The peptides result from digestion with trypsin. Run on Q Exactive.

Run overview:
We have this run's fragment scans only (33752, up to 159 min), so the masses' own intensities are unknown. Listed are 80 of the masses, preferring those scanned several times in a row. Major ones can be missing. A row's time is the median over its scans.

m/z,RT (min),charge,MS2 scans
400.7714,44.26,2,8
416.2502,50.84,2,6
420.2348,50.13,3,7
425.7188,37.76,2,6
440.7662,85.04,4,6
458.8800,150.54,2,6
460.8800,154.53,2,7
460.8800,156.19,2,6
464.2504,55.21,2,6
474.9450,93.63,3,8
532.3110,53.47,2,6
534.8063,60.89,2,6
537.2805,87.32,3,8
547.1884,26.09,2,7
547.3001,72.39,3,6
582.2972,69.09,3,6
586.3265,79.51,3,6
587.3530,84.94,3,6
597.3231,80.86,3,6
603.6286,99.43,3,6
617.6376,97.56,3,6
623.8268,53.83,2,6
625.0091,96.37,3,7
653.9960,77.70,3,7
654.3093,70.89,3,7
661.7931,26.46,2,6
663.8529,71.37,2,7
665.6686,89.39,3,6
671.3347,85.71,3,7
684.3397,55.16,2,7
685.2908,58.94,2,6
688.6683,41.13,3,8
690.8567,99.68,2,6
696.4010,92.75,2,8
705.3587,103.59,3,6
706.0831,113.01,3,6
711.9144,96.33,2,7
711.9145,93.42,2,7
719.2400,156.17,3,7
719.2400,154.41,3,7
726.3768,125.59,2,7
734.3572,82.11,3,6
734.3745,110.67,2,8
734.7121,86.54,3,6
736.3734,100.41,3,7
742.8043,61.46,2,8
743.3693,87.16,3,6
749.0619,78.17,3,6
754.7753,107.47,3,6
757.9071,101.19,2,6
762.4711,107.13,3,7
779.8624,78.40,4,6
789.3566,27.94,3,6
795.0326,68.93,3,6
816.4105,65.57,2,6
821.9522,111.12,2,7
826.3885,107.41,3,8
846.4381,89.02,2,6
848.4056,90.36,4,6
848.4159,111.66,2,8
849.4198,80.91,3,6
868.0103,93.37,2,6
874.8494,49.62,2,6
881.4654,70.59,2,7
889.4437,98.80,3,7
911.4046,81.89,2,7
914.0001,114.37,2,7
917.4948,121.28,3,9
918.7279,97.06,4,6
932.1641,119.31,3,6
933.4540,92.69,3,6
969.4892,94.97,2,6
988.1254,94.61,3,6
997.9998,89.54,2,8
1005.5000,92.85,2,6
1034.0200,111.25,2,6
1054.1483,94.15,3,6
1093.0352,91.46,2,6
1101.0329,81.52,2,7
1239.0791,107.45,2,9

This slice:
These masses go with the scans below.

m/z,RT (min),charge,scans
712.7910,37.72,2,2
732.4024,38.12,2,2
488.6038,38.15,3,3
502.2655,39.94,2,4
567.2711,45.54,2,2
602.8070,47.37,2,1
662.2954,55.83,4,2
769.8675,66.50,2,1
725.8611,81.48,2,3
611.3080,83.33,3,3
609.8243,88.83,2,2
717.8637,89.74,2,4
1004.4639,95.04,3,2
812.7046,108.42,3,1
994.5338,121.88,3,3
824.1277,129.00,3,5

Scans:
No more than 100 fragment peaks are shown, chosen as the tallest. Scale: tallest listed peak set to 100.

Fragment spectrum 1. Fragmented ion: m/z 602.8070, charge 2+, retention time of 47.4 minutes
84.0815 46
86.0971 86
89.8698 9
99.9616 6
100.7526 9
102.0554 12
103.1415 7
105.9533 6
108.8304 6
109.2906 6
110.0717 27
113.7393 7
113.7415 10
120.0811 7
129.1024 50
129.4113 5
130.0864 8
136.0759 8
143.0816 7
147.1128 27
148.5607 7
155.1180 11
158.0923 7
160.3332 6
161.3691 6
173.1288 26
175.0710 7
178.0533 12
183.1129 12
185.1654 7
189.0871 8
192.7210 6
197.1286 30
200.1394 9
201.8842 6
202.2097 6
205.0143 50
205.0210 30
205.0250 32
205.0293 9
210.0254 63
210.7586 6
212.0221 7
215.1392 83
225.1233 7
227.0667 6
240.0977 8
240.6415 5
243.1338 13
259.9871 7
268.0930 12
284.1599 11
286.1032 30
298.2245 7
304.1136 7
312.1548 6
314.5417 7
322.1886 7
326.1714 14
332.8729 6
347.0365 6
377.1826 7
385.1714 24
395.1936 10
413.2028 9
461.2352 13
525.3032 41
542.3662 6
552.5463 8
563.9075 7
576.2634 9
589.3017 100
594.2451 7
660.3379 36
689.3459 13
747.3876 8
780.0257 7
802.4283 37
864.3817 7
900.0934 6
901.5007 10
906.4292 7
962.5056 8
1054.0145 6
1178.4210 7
Peak annotations:
y1: 147.1128
y5: 461.2352
y6: 576.2634
y7: 689.3459
y8: 802.4283
y9: 901.5007
b3: 304.1136
y1-18: 129.1024
y1-17: 130.0864
b3-18: 286.1032
b4-18: 385.1714
a2: 175.0710
immonium K-17: 84.0815
immonium L/I: 86.0971
immonium E: 102.0554
Potential peptides: {"DSTVLLDGAGEK": "98%"}

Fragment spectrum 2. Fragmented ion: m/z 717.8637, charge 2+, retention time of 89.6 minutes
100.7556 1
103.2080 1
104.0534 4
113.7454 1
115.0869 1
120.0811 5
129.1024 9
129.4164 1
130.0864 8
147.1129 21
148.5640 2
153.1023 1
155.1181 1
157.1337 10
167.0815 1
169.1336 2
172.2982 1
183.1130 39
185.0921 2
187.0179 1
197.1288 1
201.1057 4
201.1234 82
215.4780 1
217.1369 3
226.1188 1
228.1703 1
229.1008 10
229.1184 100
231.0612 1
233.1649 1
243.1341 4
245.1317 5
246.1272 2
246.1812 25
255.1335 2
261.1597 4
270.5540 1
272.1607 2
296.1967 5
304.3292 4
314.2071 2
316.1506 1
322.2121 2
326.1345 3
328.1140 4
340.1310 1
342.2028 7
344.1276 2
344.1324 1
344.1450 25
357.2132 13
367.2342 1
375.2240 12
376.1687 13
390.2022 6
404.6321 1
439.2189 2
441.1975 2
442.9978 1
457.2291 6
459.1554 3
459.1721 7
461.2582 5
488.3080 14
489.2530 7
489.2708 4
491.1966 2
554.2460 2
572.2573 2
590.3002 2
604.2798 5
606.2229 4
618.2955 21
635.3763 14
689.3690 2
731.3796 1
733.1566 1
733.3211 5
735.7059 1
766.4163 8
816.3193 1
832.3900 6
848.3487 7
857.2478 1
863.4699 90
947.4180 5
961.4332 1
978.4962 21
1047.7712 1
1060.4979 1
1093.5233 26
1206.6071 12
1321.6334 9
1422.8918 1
Peak annotations:
y1: 147.1129
y2: 246.1812
y3: 375.2240
y4: 488.3080
y5: 635.3763
y6: 766.4163
y7: 863.4699
y8: 978.4962
y9: 1093.5233
y10: 1206.6071
y11: 1321.6334
b2: 229.1184
b3: 342.2028
b4: 457.2291
b5: 572.2573
b8: 947.4180
b9: 1060.4979
y1-18: 129.1024
y1-17: 130.0864
y2-18: 228.1703
y3-18: 357.2132
b4-18: 439.2189
b5-18: 554.2460
a2: 201.1234
a3: 314.2071
internal-PM-28: 201.1057
internal-PM: 229.1008
internal-DD: 231.0612
internal-FL-28: 233.1649
internal-LE: 243.1341
internal-FL: 261.1597
internal-DDP: 328.1140
internal-DPM: 344.1276
internal-DLD: 344.1450
internal-PMF: 376.1687
internal-FLE: 390.2022
internal-LDDP: 441.1975
internal-DDPM: 459.1554
internal-DLDD: 459.1721
internal-PMFL: 489.2530
internal-FLEV: 489.2708
internal-DPMF: 491.1966
internal-PMFLE: 618.2955
immonium M: 104.0534
immonium F: 120.0811
Potential peptides: {"LDLDDPMFLEVK": "99%"}

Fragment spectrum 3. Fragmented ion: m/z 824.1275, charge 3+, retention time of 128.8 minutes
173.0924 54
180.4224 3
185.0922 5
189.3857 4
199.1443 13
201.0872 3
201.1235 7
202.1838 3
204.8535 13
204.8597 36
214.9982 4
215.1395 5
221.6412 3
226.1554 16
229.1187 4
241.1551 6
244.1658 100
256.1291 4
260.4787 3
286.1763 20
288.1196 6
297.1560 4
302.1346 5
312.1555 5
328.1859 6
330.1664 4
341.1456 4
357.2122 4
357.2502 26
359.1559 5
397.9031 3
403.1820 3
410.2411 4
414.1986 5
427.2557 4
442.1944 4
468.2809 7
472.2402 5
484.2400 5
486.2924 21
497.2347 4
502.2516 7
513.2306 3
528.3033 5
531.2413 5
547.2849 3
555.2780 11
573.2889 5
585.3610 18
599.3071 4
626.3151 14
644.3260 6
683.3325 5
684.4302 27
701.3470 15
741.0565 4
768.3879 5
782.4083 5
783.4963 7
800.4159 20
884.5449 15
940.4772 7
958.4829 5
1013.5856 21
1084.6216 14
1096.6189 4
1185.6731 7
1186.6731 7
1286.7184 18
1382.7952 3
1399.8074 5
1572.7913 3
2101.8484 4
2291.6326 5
Peak annotations:
y2: 244.1658
y3: 357.2502
y4: 486.2924
y5: 585.3610
y6: 684.4302
y7: 783.4963
y8: 884.5449
y9: 1013.5856
y10: 1084.6216
y11: 1185.6731
y12: 1286.7184
y13: 1399.8074
b2: 173.0924
b3: 286.1763
b5: 502.2516
b6: 573.2889
b7: 644.3260
b8: 701.3470
b9: 800.4159
b11: 958.4829
y2-18: 226.1554
y4-18: 468.2809
b5-18: 484.2400
b6-18: 555.2780
b7-18: 626.3151
b8-18: 683.3325
b9-18: 782.4083
b11-18: 940.4772
internal-VV: 199.1443
internal-AE: 201.0872
internal-SL: 201.1235
internal-IT: 215.1395
internal-VE: 229.1187
internal-TDA: 288.1196
internal-TAE: 302.1346
internal-ITD-18: 312.1555
internal-VVE: 328.1859
internal-ITD: 330.1664
internal-TDAA: 359.1559
internal-TTAE: 403.1820
internal-VVVE: 427.2557
y11 13C: 1186.6731
Potential peptides: {"TAITDAAGVASLLTTAETVVVEIPK": "99%"}

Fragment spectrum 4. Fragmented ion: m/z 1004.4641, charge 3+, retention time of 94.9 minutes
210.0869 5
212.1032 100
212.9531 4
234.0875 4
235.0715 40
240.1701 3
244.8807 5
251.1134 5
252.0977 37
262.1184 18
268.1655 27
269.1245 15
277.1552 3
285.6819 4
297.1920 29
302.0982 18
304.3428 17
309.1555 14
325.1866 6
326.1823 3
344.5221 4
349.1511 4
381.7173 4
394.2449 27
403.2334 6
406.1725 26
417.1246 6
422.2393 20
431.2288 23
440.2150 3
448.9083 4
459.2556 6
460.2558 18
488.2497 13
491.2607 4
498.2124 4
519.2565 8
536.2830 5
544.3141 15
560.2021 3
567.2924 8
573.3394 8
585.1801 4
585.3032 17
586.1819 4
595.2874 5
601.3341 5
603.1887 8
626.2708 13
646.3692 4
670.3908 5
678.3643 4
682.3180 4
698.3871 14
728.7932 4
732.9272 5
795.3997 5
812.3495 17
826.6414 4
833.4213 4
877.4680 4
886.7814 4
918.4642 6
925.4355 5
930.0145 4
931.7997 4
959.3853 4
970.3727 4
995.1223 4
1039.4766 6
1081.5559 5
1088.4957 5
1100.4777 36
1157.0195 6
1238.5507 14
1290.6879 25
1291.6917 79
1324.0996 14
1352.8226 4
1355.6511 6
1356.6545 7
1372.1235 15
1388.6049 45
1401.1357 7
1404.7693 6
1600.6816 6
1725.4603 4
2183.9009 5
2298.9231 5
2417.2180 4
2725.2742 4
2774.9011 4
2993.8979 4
Peak annotations:
y3: 498.2124
y4: 626.2708
y6: 925.4355
y7: 1039.4766
y10: 1388.6049
y12: 1600.6816
y16^2: 1100.4777
y17^2: 1157.0195
y18^2: 1238.5507
y21^2: 1372.1235
b2: 212.1032
b3: 269.1245
b6: 536.2830
b3-18: 251.1134
b3-17: 252.0977
b4-17: 349.1511
b5-17: 406.1725
b6-17: 519.2565
b7-17: 682.3180
b8-17: 795.3997
internal-PGL: 268.1655
internal-DGE: 302.0982
internal-PGPG: 309.1555
internal-GPGL: 325.1866
internal-PGPGL: 422.2393
internal-PGLY: 431.2288
internal-PGLYI: 544.3141
internal-PGPGLY: 585.3032
internal-PWC(+57.02)RPD: 812.3495
Potential peptides: {"NPGPGLYIPWC(+57.02)RPDGEYNWLQC(+57.02)YR": "90%"}

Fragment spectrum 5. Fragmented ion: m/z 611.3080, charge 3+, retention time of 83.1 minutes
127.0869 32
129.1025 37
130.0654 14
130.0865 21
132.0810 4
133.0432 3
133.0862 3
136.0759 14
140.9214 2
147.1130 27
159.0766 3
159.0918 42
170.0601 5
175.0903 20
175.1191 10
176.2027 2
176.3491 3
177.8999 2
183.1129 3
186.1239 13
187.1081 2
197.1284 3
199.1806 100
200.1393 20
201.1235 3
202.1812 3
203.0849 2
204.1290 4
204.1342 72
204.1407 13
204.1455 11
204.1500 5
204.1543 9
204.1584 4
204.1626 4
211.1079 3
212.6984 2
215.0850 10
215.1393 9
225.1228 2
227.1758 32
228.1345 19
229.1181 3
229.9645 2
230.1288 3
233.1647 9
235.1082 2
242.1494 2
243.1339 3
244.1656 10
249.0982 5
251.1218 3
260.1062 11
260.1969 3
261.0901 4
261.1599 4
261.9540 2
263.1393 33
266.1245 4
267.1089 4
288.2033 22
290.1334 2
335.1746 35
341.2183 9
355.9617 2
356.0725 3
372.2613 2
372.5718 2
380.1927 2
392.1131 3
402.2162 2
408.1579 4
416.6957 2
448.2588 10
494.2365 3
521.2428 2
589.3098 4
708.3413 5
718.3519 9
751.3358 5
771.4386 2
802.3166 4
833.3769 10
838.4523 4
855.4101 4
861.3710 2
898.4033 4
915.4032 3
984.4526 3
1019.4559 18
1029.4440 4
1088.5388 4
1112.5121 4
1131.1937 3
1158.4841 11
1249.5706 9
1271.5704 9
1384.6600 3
Peak annotations:
y1: 147.1130
y2: 204.1342
y3: 335.1746
y4: 448.2588
y6: 708.3413
y7: 855.4101
y8: 984.4526
y9: 1112.5121
y10: 1249.5706
b2: 227.1758
b3: 341.2183
b11: 1384.6600
y1-18: 129.1025
y1-17: 130.0865
y2-18: 186.1239
y2-17: 187.1081
a2: 199.1806
internal-LEH: 380.1927
internal-EFM: 408.1579
internal-NLEH: 494.2365
internal-FMEI: 521.2428
Potential peptides: {"LLNLEHQEFMEIMGK": "99%"}

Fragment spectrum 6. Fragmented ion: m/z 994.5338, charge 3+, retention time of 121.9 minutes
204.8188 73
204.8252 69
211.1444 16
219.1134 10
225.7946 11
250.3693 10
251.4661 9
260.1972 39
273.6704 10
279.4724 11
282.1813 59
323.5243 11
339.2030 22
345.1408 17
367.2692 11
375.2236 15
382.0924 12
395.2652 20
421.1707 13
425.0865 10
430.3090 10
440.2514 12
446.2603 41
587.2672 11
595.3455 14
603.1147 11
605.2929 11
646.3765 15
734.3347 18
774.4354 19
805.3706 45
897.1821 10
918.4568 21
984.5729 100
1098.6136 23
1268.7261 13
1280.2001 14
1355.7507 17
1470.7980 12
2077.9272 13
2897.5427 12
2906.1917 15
Peak annotations:
y2: 260.1972
y3: 375.2236
y4: 446.2603
y6: 646.3765
y7: 774.4354
y9: 984.5729
y10: 1098.6136
y12: 1268.7261
y13: 1355.7507
b2: 219.1134
b4: 421.1707
b6: 605.2929
b7: 734.3347
b8: 805.3706
b9: 918.4568
internal-IP: 211.1444
internal-AIP: 282.1813
internal-PIQ: 339.2030
internal-AIPL: 395.2652
internal-PIQT: 440.2514
internal-PLALAE: 595.3455
Potential peptides: {"AFSDALEAIPLALAENSGLNPIQTVADIK": "99%"}

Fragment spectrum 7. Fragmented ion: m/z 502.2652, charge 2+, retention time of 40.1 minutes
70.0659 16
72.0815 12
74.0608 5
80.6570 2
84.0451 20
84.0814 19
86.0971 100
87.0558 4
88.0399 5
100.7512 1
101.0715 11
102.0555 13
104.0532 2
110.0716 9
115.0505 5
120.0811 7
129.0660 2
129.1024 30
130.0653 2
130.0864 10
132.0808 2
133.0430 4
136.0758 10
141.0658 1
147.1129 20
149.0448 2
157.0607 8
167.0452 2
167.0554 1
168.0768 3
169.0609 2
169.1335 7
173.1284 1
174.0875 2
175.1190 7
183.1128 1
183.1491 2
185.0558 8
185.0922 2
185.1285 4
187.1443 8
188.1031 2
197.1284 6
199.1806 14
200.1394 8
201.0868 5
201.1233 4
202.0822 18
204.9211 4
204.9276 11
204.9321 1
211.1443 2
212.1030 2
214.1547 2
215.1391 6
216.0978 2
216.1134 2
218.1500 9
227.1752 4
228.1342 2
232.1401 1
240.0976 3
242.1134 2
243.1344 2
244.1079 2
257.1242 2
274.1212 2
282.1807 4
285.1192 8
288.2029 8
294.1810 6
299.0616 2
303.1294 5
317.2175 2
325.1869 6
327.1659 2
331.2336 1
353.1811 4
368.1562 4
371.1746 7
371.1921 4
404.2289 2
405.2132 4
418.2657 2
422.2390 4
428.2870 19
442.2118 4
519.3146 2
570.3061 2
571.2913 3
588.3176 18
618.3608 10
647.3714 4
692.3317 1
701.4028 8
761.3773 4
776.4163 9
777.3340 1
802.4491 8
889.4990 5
Peak annotations:
y1: 147.1129
y2: 218.1500
y3: 331.2336
y4: 428.2870
y5: 588.3176
y6: 701.4028
y7: 802.4491
b2: 202.0822
b3: 303.1294
y1-18: 129.1024
y1-17: 130.0864
y2-18: 200.1394
y2-17: 201.1233
y5-17: 571.2913
b2-17: 185.0558
b3-18: 285.1192
a2: 174.0875
internal-PLA: 282.1807
internal-IC(+57.02)P: 371.1746
internal-C(+57.02)PLA: 442.2118
immonium P: 70.0659
immonium T: 74.0608
immonium K-17: 84.0814
immonium L/I: 86.0971
immonium N: 87.0558
immonium C(cam): 133.0430
Potential peptides: {"SNTIC(+57.02)PLAK": "99%"}

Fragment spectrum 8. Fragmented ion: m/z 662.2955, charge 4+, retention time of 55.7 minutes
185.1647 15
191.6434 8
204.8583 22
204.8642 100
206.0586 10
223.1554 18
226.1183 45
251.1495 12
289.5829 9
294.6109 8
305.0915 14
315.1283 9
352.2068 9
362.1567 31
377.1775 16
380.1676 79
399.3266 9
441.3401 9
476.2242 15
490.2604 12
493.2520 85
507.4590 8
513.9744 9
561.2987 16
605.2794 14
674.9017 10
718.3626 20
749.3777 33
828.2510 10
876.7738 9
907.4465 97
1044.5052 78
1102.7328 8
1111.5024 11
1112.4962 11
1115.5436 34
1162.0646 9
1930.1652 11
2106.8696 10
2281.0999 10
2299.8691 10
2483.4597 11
Peak annotations:
y3: 377.1775
y4: 490.2604
y5: 561.2987
y7: 749.3777
y9: 907.4465
y10: 1044.5052
y11: 1115.5436
b3: 380.1676
b4: 493.2520
b6: 718.3626
b3-18: 362.1567
b4-17: 476.2242
internal-HI-28: 223.1554
internal-PQ: 226.1183
internal-HI: 251.1495
internal-C(+57.02)GS: 305.0915
Potential peptides: {"NQHIPQYC(+57.02)GSC(+57.02)WAHGTTSALSDR": "90%"}

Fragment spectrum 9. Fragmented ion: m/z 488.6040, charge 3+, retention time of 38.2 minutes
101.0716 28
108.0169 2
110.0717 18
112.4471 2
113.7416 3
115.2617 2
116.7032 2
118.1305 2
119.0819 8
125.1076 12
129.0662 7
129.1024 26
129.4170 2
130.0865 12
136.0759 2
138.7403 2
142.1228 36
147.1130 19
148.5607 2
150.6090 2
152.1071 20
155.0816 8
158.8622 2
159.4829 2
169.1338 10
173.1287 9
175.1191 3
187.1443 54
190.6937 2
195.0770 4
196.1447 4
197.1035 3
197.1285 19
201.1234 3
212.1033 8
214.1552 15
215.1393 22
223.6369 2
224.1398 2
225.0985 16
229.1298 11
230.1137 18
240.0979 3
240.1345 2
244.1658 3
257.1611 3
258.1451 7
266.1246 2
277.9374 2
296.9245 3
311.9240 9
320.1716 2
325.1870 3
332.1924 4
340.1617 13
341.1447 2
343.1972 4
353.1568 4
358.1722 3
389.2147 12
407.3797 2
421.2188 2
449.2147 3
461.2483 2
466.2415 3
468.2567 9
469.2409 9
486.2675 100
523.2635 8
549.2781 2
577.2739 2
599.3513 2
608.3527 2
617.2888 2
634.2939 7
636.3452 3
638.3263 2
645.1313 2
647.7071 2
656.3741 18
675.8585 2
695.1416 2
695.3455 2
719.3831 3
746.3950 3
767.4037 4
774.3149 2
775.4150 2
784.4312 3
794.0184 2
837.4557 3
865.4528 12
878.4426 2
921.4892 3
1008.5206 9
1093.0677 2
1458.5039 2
Peak annotations:
y1: 147.1130
y3: 332.1924
y4: 389.2147
y5: 486.2675
y6: 599.3513
y7: 656.3741
y8: 784.4312
y9: 921.4892
y9^2: 461.2483
y10: 1008.5206
y13^2: 675.8585
b2: 215.1393
b3: 343.1972
b8: 865.4528
y1-18: 129.1024
y1-17: 130.0865
y2-18: 257.1611
y2-17: 258.1451
y5-17: 469.2409
y8-17: 767.4037
b2-18: 197.1285
b3-18: 325.1870
a2: 187.1443
a8: 837.4557
internal-PG: 155.0816
internal-IS-28: 173.1287
internal-SH-28: 197.1035
internal-IS: 201.1234
internal-PGG: 212.1033
internal-SH: 225.0985
internal-TQ: 230.1137
internal-HQ: 266.1246
internal-PGGQ: 340.1617
internal-SHQ: 353.1568
internal-QISH: 466.2415
immonium Q: 101.0716
immonium H: 110.0717
Potential peptides: {"LTQISHQGIPGGQK": "99%"}

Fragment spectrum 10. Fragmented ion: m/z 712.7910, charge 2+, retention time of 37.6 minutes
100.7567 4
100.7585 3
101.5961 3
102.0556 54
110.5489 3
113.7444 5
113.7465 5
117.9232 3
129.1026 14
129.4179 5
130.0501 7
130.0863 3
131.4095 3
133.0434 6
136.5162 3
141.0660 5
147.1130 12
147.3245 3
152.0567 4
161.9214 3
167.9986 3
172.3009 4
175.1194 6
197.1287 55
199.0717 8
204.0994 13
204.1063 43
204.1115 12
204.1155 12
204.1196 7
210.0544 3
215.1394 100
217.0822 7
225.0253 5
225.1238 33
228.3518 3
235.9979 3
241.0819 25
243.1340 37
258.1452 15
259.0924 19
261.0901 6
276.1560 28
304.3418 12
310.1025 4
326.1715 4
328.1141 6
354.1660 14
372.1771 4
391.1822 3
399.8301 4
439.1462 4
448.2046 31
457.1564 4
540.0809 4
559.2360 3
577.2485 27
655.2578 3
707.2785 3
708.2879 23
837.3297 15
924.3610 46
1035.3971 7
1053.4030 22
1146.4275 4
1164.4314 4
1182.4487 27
Peak annotations:
y1: 147.1130
y2: 276.1560
y3: 391.1822
y4: 448.2046
y5: 577.2485
y6: 708.2879
y7: 837.3297
y8: 924.3610
y9: 1053.4030
y10: 1182.4487
b2: 243.1340
b3: 372.1771
y1-18: 129.1026
y1-17: 130.0863
y2-18: 258.1452
y5-18: 559.2360
y9-18: 1035.3971
y10-18: 1164.4314
b2-18: 225.1238
b3-18: 354.1660
a1: 102.0556
a2: 215.1394
internal-ES-18: 199.0717
internal-ES: 217.0822
internal-EE-18: 241.0819
internal-EE: 259.0924
internal-EM: 261.0901
Potential peptides: {"ELEESEMEGDEK": "99%"}

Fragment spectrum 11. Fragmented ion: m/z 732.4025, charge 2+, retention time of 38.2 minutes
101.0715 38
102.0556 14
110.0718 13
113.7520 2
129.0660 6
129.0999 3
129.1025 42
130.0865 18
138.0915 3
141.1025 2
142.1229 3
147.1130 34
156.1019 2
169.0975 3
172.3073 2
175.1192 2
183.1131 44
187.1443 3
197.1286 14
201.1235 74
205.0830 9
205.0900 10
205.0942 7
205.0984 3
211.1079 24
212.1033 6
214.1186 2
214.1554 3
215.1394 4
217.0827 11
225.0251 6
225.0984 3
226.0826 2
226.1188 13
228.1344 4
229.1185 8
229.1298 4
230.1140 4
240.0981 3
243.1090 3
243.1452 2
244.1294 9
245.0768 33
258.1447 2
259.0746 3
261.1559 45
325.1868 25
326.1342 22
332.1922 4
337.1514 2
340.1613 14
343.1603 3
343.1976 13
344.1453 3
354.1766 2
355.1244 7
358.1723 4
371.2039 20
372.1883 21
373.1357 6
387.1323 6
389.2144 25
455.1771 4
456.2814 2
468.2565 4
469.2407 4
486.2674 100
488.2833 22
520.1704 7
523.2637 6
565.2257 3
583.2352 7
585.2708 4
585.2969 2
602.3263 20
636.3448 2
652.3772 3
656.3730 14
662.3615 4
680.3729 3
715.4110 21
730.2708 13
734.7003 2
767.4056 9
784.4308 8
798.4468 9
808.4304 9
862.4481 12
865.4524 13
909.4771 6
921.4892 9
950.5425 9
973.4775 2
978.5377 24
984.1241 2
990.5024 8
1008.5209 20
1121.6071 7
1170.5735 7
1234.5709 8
Same neutral mass as scan 9, in a different charge state and at about the same time. The peaks in common include that scan's y1, y3, y4, y5, y7, y8, y9 and y10.
Peak annotations:
y1: 147.1130
y3: 332.1922
y4: 389.2144
y5: 486.2674
y7: 656.3730
y8: 784.4308
y9: 921.4892
y10: 1008.5209
y11: 1121.6071
b2: 215.1394
b3: 343.1976
b4: 456.2814
b6: 680.3729
b7: 808.4304
b8: 865.4524
b9: 978.5377
y1-18: 129.1025
y1-17: 130.0865
y2-17: 258.1447
y4-18: 371.2039
y4-17: 372.1883
y5-17: 469.2407
y8-17: 767.4056
y10-18: 990.5024
b2-18: 197.1286
b3-18: 325.1868
b6-18: 662.3615
a2: 187.1443
a6: 652.3772
a9: 950.5425
internal-PGG: 212.1033
internal-GGQ: 243.1090
internal-PGGQ: 340.1613
immonium Q: 101.0715
immonium H: 110.0718
Potential peptides: {"LTQISHQGIPGGQK": "99%"}
Probably co-isolated: EVDEQM(+15.99)LNVQNK, charge 2, m/z 731.85; its peaks: b2 229.1185, y2 261.1559, b3 344.1453, y4 488.2833, y5 602.3263, y6 715.4110, y7 862.4481, y10 1234.5709

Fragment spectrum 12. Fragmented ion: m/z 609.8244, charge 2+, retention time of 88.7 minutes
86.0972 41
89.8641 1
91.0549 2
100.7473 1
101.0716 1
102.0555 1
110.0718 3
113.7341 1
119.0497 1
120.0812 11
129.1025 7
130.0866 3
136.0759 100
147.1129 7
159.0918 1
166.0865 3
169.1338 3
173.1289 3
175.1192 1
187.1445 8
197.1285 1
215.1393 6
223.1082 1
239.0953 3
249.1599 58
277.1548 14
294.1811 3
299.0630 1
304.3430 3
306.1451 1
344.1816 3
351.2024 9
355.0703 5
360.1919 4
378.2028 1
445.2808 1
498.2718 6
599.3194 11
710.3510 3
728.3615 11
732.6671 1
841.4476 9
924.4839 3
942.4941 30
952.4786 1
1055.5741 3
Peak annotations:
y1: 147.1129
y2: 294.1811
y3: 351.2024
y4: 498.2718
y5: 599.3194
y6: 728.3615
y7: 841.4476
y8: 942.4941
y9: 1055.5741
b2: 277.1548
b3: 378.2028
y1-18: 129.1025
y1-17: 130.0866
y6-18: 710.3510
y8-18: 924.4839
b3-18: 360.1919
a2: 249.1599
internal-LT-28: 187.1445
internal-LT-18: 197.1285
internal-LT: 215.1393
internal-TFG: 306.1451
internal-TLE: 344.1816
immonium L/I: 86.0972
immonium E: 102.0555
immonium F: 120.0812
immonium Y: 136.0759
Potential peptides: {"YLTLETFGFK": "99%"}

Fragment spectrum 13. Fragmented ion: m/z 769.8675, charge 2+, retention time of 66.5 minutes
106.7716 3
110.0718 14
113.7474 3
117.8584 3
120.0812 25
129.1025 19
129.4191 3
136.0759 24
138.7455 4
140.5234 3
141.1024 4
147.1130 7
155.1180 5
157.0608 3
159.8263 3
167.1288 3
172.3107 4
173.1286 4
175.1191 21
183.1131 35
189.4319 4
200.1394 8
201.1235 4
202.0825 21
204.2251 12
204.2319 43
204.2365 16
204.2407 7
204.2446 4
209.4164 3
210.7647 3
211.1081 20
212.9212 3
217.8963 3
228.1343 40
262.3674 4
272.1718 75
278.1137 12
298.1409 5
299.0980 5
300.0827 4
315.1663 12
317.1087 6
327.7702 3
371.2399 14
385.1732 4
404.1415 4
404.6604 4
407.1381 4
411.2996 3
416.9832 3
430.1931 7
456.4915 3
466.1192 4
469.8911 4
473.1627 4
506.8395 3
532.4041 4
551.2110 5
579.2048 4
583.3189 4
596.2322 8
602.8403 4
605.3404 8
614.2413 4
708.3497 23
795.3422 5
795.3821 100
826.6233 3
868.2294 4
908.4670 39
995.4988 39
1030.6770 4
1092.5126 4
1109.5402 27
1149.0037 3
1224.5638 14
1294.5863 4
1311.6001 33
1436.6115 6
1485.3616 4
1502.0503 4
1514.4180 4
Peak annotations:
y1: 175.1191
y2: 272.1718
y3: 371.2399
y5: 605.3404
y6: 708.3497
y7: 795.3821
y8: 908.4670
y9: 995.4988
y10: 1109.5402
y11: 1224.5638
y12: 1311.6001
b2: 228.1343
b3: 315.1663
b4: 430.1931
y10-17: 1092.5126
b2-17: 211.1081
b3-17: 298.1409
b6-17: 614.2413
a2: 200.1394
internal-SL-28: 173.1286
internal-SL-18: 183.1131
internal-SL: 201.1235
internal-NS: 202.0825
internal-NSD-18: 299.0980
internal-NSD: 317.1087
internal-SDNS: 404.1415
immonium F: 120.0812
Potential peptides: {"LNSDNSLSCSFVPR": "99%"}

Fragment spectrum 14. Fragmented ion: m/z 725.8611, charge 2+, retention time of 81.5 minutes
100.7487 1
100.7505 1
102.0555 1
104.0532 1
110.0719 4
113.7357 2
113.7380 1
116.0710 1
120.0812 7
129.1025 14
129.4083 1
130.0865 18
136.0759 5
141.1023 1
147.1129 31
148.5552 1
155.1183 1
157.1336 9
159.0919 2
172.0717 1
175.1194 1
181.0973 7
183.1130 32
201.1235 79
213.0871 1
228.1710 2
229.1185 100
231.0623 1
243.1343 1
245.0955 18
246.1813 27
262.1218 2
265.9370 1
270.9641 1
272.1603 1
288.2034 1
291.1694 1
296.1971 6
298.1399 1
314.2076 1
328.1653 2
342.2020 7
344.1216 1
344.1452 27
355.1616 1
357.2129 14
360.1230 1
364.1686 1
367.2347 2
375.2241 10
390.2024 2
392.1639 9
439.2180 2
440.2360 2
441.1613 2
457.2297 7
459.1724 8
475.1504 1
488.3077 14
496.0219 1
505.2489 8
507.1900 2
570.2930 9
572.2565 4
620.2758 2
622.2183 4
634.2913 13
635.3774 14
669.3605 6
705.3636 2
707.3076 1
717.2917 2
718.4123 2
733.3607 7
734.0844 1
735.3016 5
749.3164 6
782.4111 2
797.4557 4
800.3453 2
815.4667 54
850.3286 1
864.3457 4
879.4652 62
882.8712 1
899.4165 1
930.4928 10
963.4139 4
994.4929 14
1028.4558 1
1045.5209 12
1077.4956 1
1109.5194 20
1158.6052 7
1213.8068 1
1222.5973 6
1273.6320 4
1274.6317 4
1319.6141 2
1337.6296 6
Against scan 2, this peptide measures about 15.99 Da heavier. The peaks in common include scan 2's b3, b4, b5, y1, y2, y3, y4 and y5. Moved by the same mass: scan 2's b8 to 963.4139, y6 to 782.4111, y7 to 879.4652, y8 to 994.4929, y9 to 1109.5194.
Peak annotations:
y1: 147.1129
y2: 246.1813
y3: 375.2241
y4: 488.3077
y5: 635.3774
y6: 782.4111
y7: 879.4652
y7^2: 440.2360
y8: 994.4929
y9: 1109.5194
y10: 1222.5973
y11: 1337.6296
b2: 229.1185
b3: 342.2020
b4: 457.2297
b5: 572.2565
b8: 963.4139
y1-18: 129.1025
y1-17: 130.0865
y2-18: 228.1710
y3-18: 357.2129
y6-64: 718.4123
y7-64: 815.4667
y8-64: 930.4928
y9-64: 1045.5209
y10-64: 1158.6052
y11-64: 1273.6320
y11-18: 1319.6141
b4-18: 439.2180
b8-64: 899.4165
a2: 201.1235
a3: 314.2076
internal-DP: 213.0871
internal-DD: 231.0623
internal-LE: 243.1343
internal-PM(+15.99): 245.0955
internal-DLD: 344.1452
internal-DPM(+15.99): 360.1230
internal-FLE: 390.2024
internal-PM(+15.99)F: 392.1639
internal-DLDD: 459.1724
internal-DDPM(+15.99): 475.1504
internal-PM(+15.99)FL: 505.2489
internal-DPM(+15.99)F: 507.1900
internal-PM(+15.99)FLE: 634.2913
internal-PM(+15.99)FLEV: 733.3607
immonium E: 102.0555
immonium M: 104.0532
immonium F: 120.0812
y11-64 13C: 1274.6317
Potential peptides: {"LDLDDPM(+15.99)FLEVK": "99%"}

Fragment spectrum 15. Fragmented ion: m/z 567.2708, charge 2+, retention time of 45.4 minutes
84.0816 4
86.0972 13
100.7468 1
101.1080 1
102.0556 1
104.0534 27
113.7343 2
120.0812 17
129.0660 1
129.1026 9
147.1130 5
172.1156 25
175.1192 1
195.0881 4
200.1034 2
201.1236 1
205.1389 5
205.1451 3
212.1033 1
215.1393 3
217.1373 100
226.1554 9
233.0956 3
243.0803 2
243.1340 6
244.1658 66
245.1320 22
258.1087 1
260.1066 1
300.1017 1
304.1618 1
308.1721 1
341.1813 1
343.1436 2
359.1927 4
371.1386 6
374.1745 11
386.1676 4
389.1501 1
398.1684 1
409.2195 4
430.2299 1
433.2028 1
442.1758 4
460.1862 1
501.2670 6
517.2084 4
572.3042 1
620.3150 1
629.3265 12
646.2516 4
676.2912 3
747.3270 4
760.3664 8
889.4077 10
Peak annotations:
y1: 147.1130
y2: 244.1658
y3: 359.1927
y4: 430.2299
y5: 501.2670
y6: 572.3042
y7: 629.3265
y8: 760.3664
y9: 889.4077
b2: 245.1320
b3: 374.1745
y1-18: 129.1026
y2-18: 226.1554
y3-18: 341.1813
a2: 217.1373
internal-GA: 129.0660
internal-GAA: 200.1034
internal-IE-28: 215.1393
internal-IE: 243.1340
internal-AAD: 258.1087
internal-MGA: 260.1066
internal-EMGA: 389.1501
immonium K-17: 84.0816
immonium L/I: 86.0972
immonium K: 101.1080
immonium E: 102.0556
immonium M: 104.0534
Potential peptides: {"MIEMGAAADPK": "99%"}

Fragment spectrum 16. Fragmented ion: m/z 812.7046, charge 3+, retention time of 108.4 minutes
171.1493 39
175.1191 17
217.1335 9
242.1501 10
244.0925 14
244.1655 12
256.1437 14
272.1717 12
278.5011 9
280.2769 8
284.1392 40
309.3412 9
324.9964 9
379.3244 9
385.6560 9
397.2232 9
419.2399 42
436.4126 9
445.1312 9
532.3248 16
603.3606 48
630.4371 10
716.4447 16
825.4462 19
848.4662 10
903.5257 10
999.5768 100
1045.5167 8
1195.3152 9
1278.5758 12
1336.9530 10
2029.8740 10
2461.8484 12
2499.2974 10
Peak annotations:
y1: 175.1191
y3: 419.2399
y4: 532.3248
y5: 603.3606
y6: 716.4447
y8: 999.5768
b2: 244.0925
internal-PW-28: 256.1437
internal-PW: 284.1392
internal-PWL: 397.2232
Potential peptides: {"NEGEYNSYYGEMPWLALPFR": "90%"}

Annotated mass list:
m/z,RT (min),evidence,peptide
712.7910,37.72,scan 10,ELEESEMEGDEK
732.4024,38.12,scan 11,LTQISHQGIPGGQK
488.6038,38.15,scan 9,LTQISHQGIPGGQK
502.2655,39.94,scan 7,SNTIC(+57.02)PLAK
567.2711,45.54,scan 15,MIEMGAAADPK
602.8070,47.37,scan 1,DSTVLLDGAGEK
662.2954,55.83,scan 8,NQHIPQYC(+57.02)GSC(+57.02)WAHGTTSALSDR
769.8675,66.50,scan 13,LNSDNSLSCSFVPR
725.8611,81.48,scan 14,LDLDDPM(+15.99)FLEVK
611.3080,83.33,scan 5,LLNLEHQEFMEIMGK
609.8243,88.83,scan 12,YLTLETFGFK
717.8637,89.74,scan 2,LDLDDPMFLEVK
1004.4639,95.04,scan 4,NPGPGLYIPWC(+57.02)RPDGEYNWLQC(+57.02)YR
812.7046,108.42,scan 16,NEGEYNSYYGEMPWLALPFR
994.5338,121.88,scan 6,AFSDALEAIPLALAENSGLNPIQTVADIK
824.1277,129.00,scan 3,TAITDAAGVASLLTTAETVVVEIPK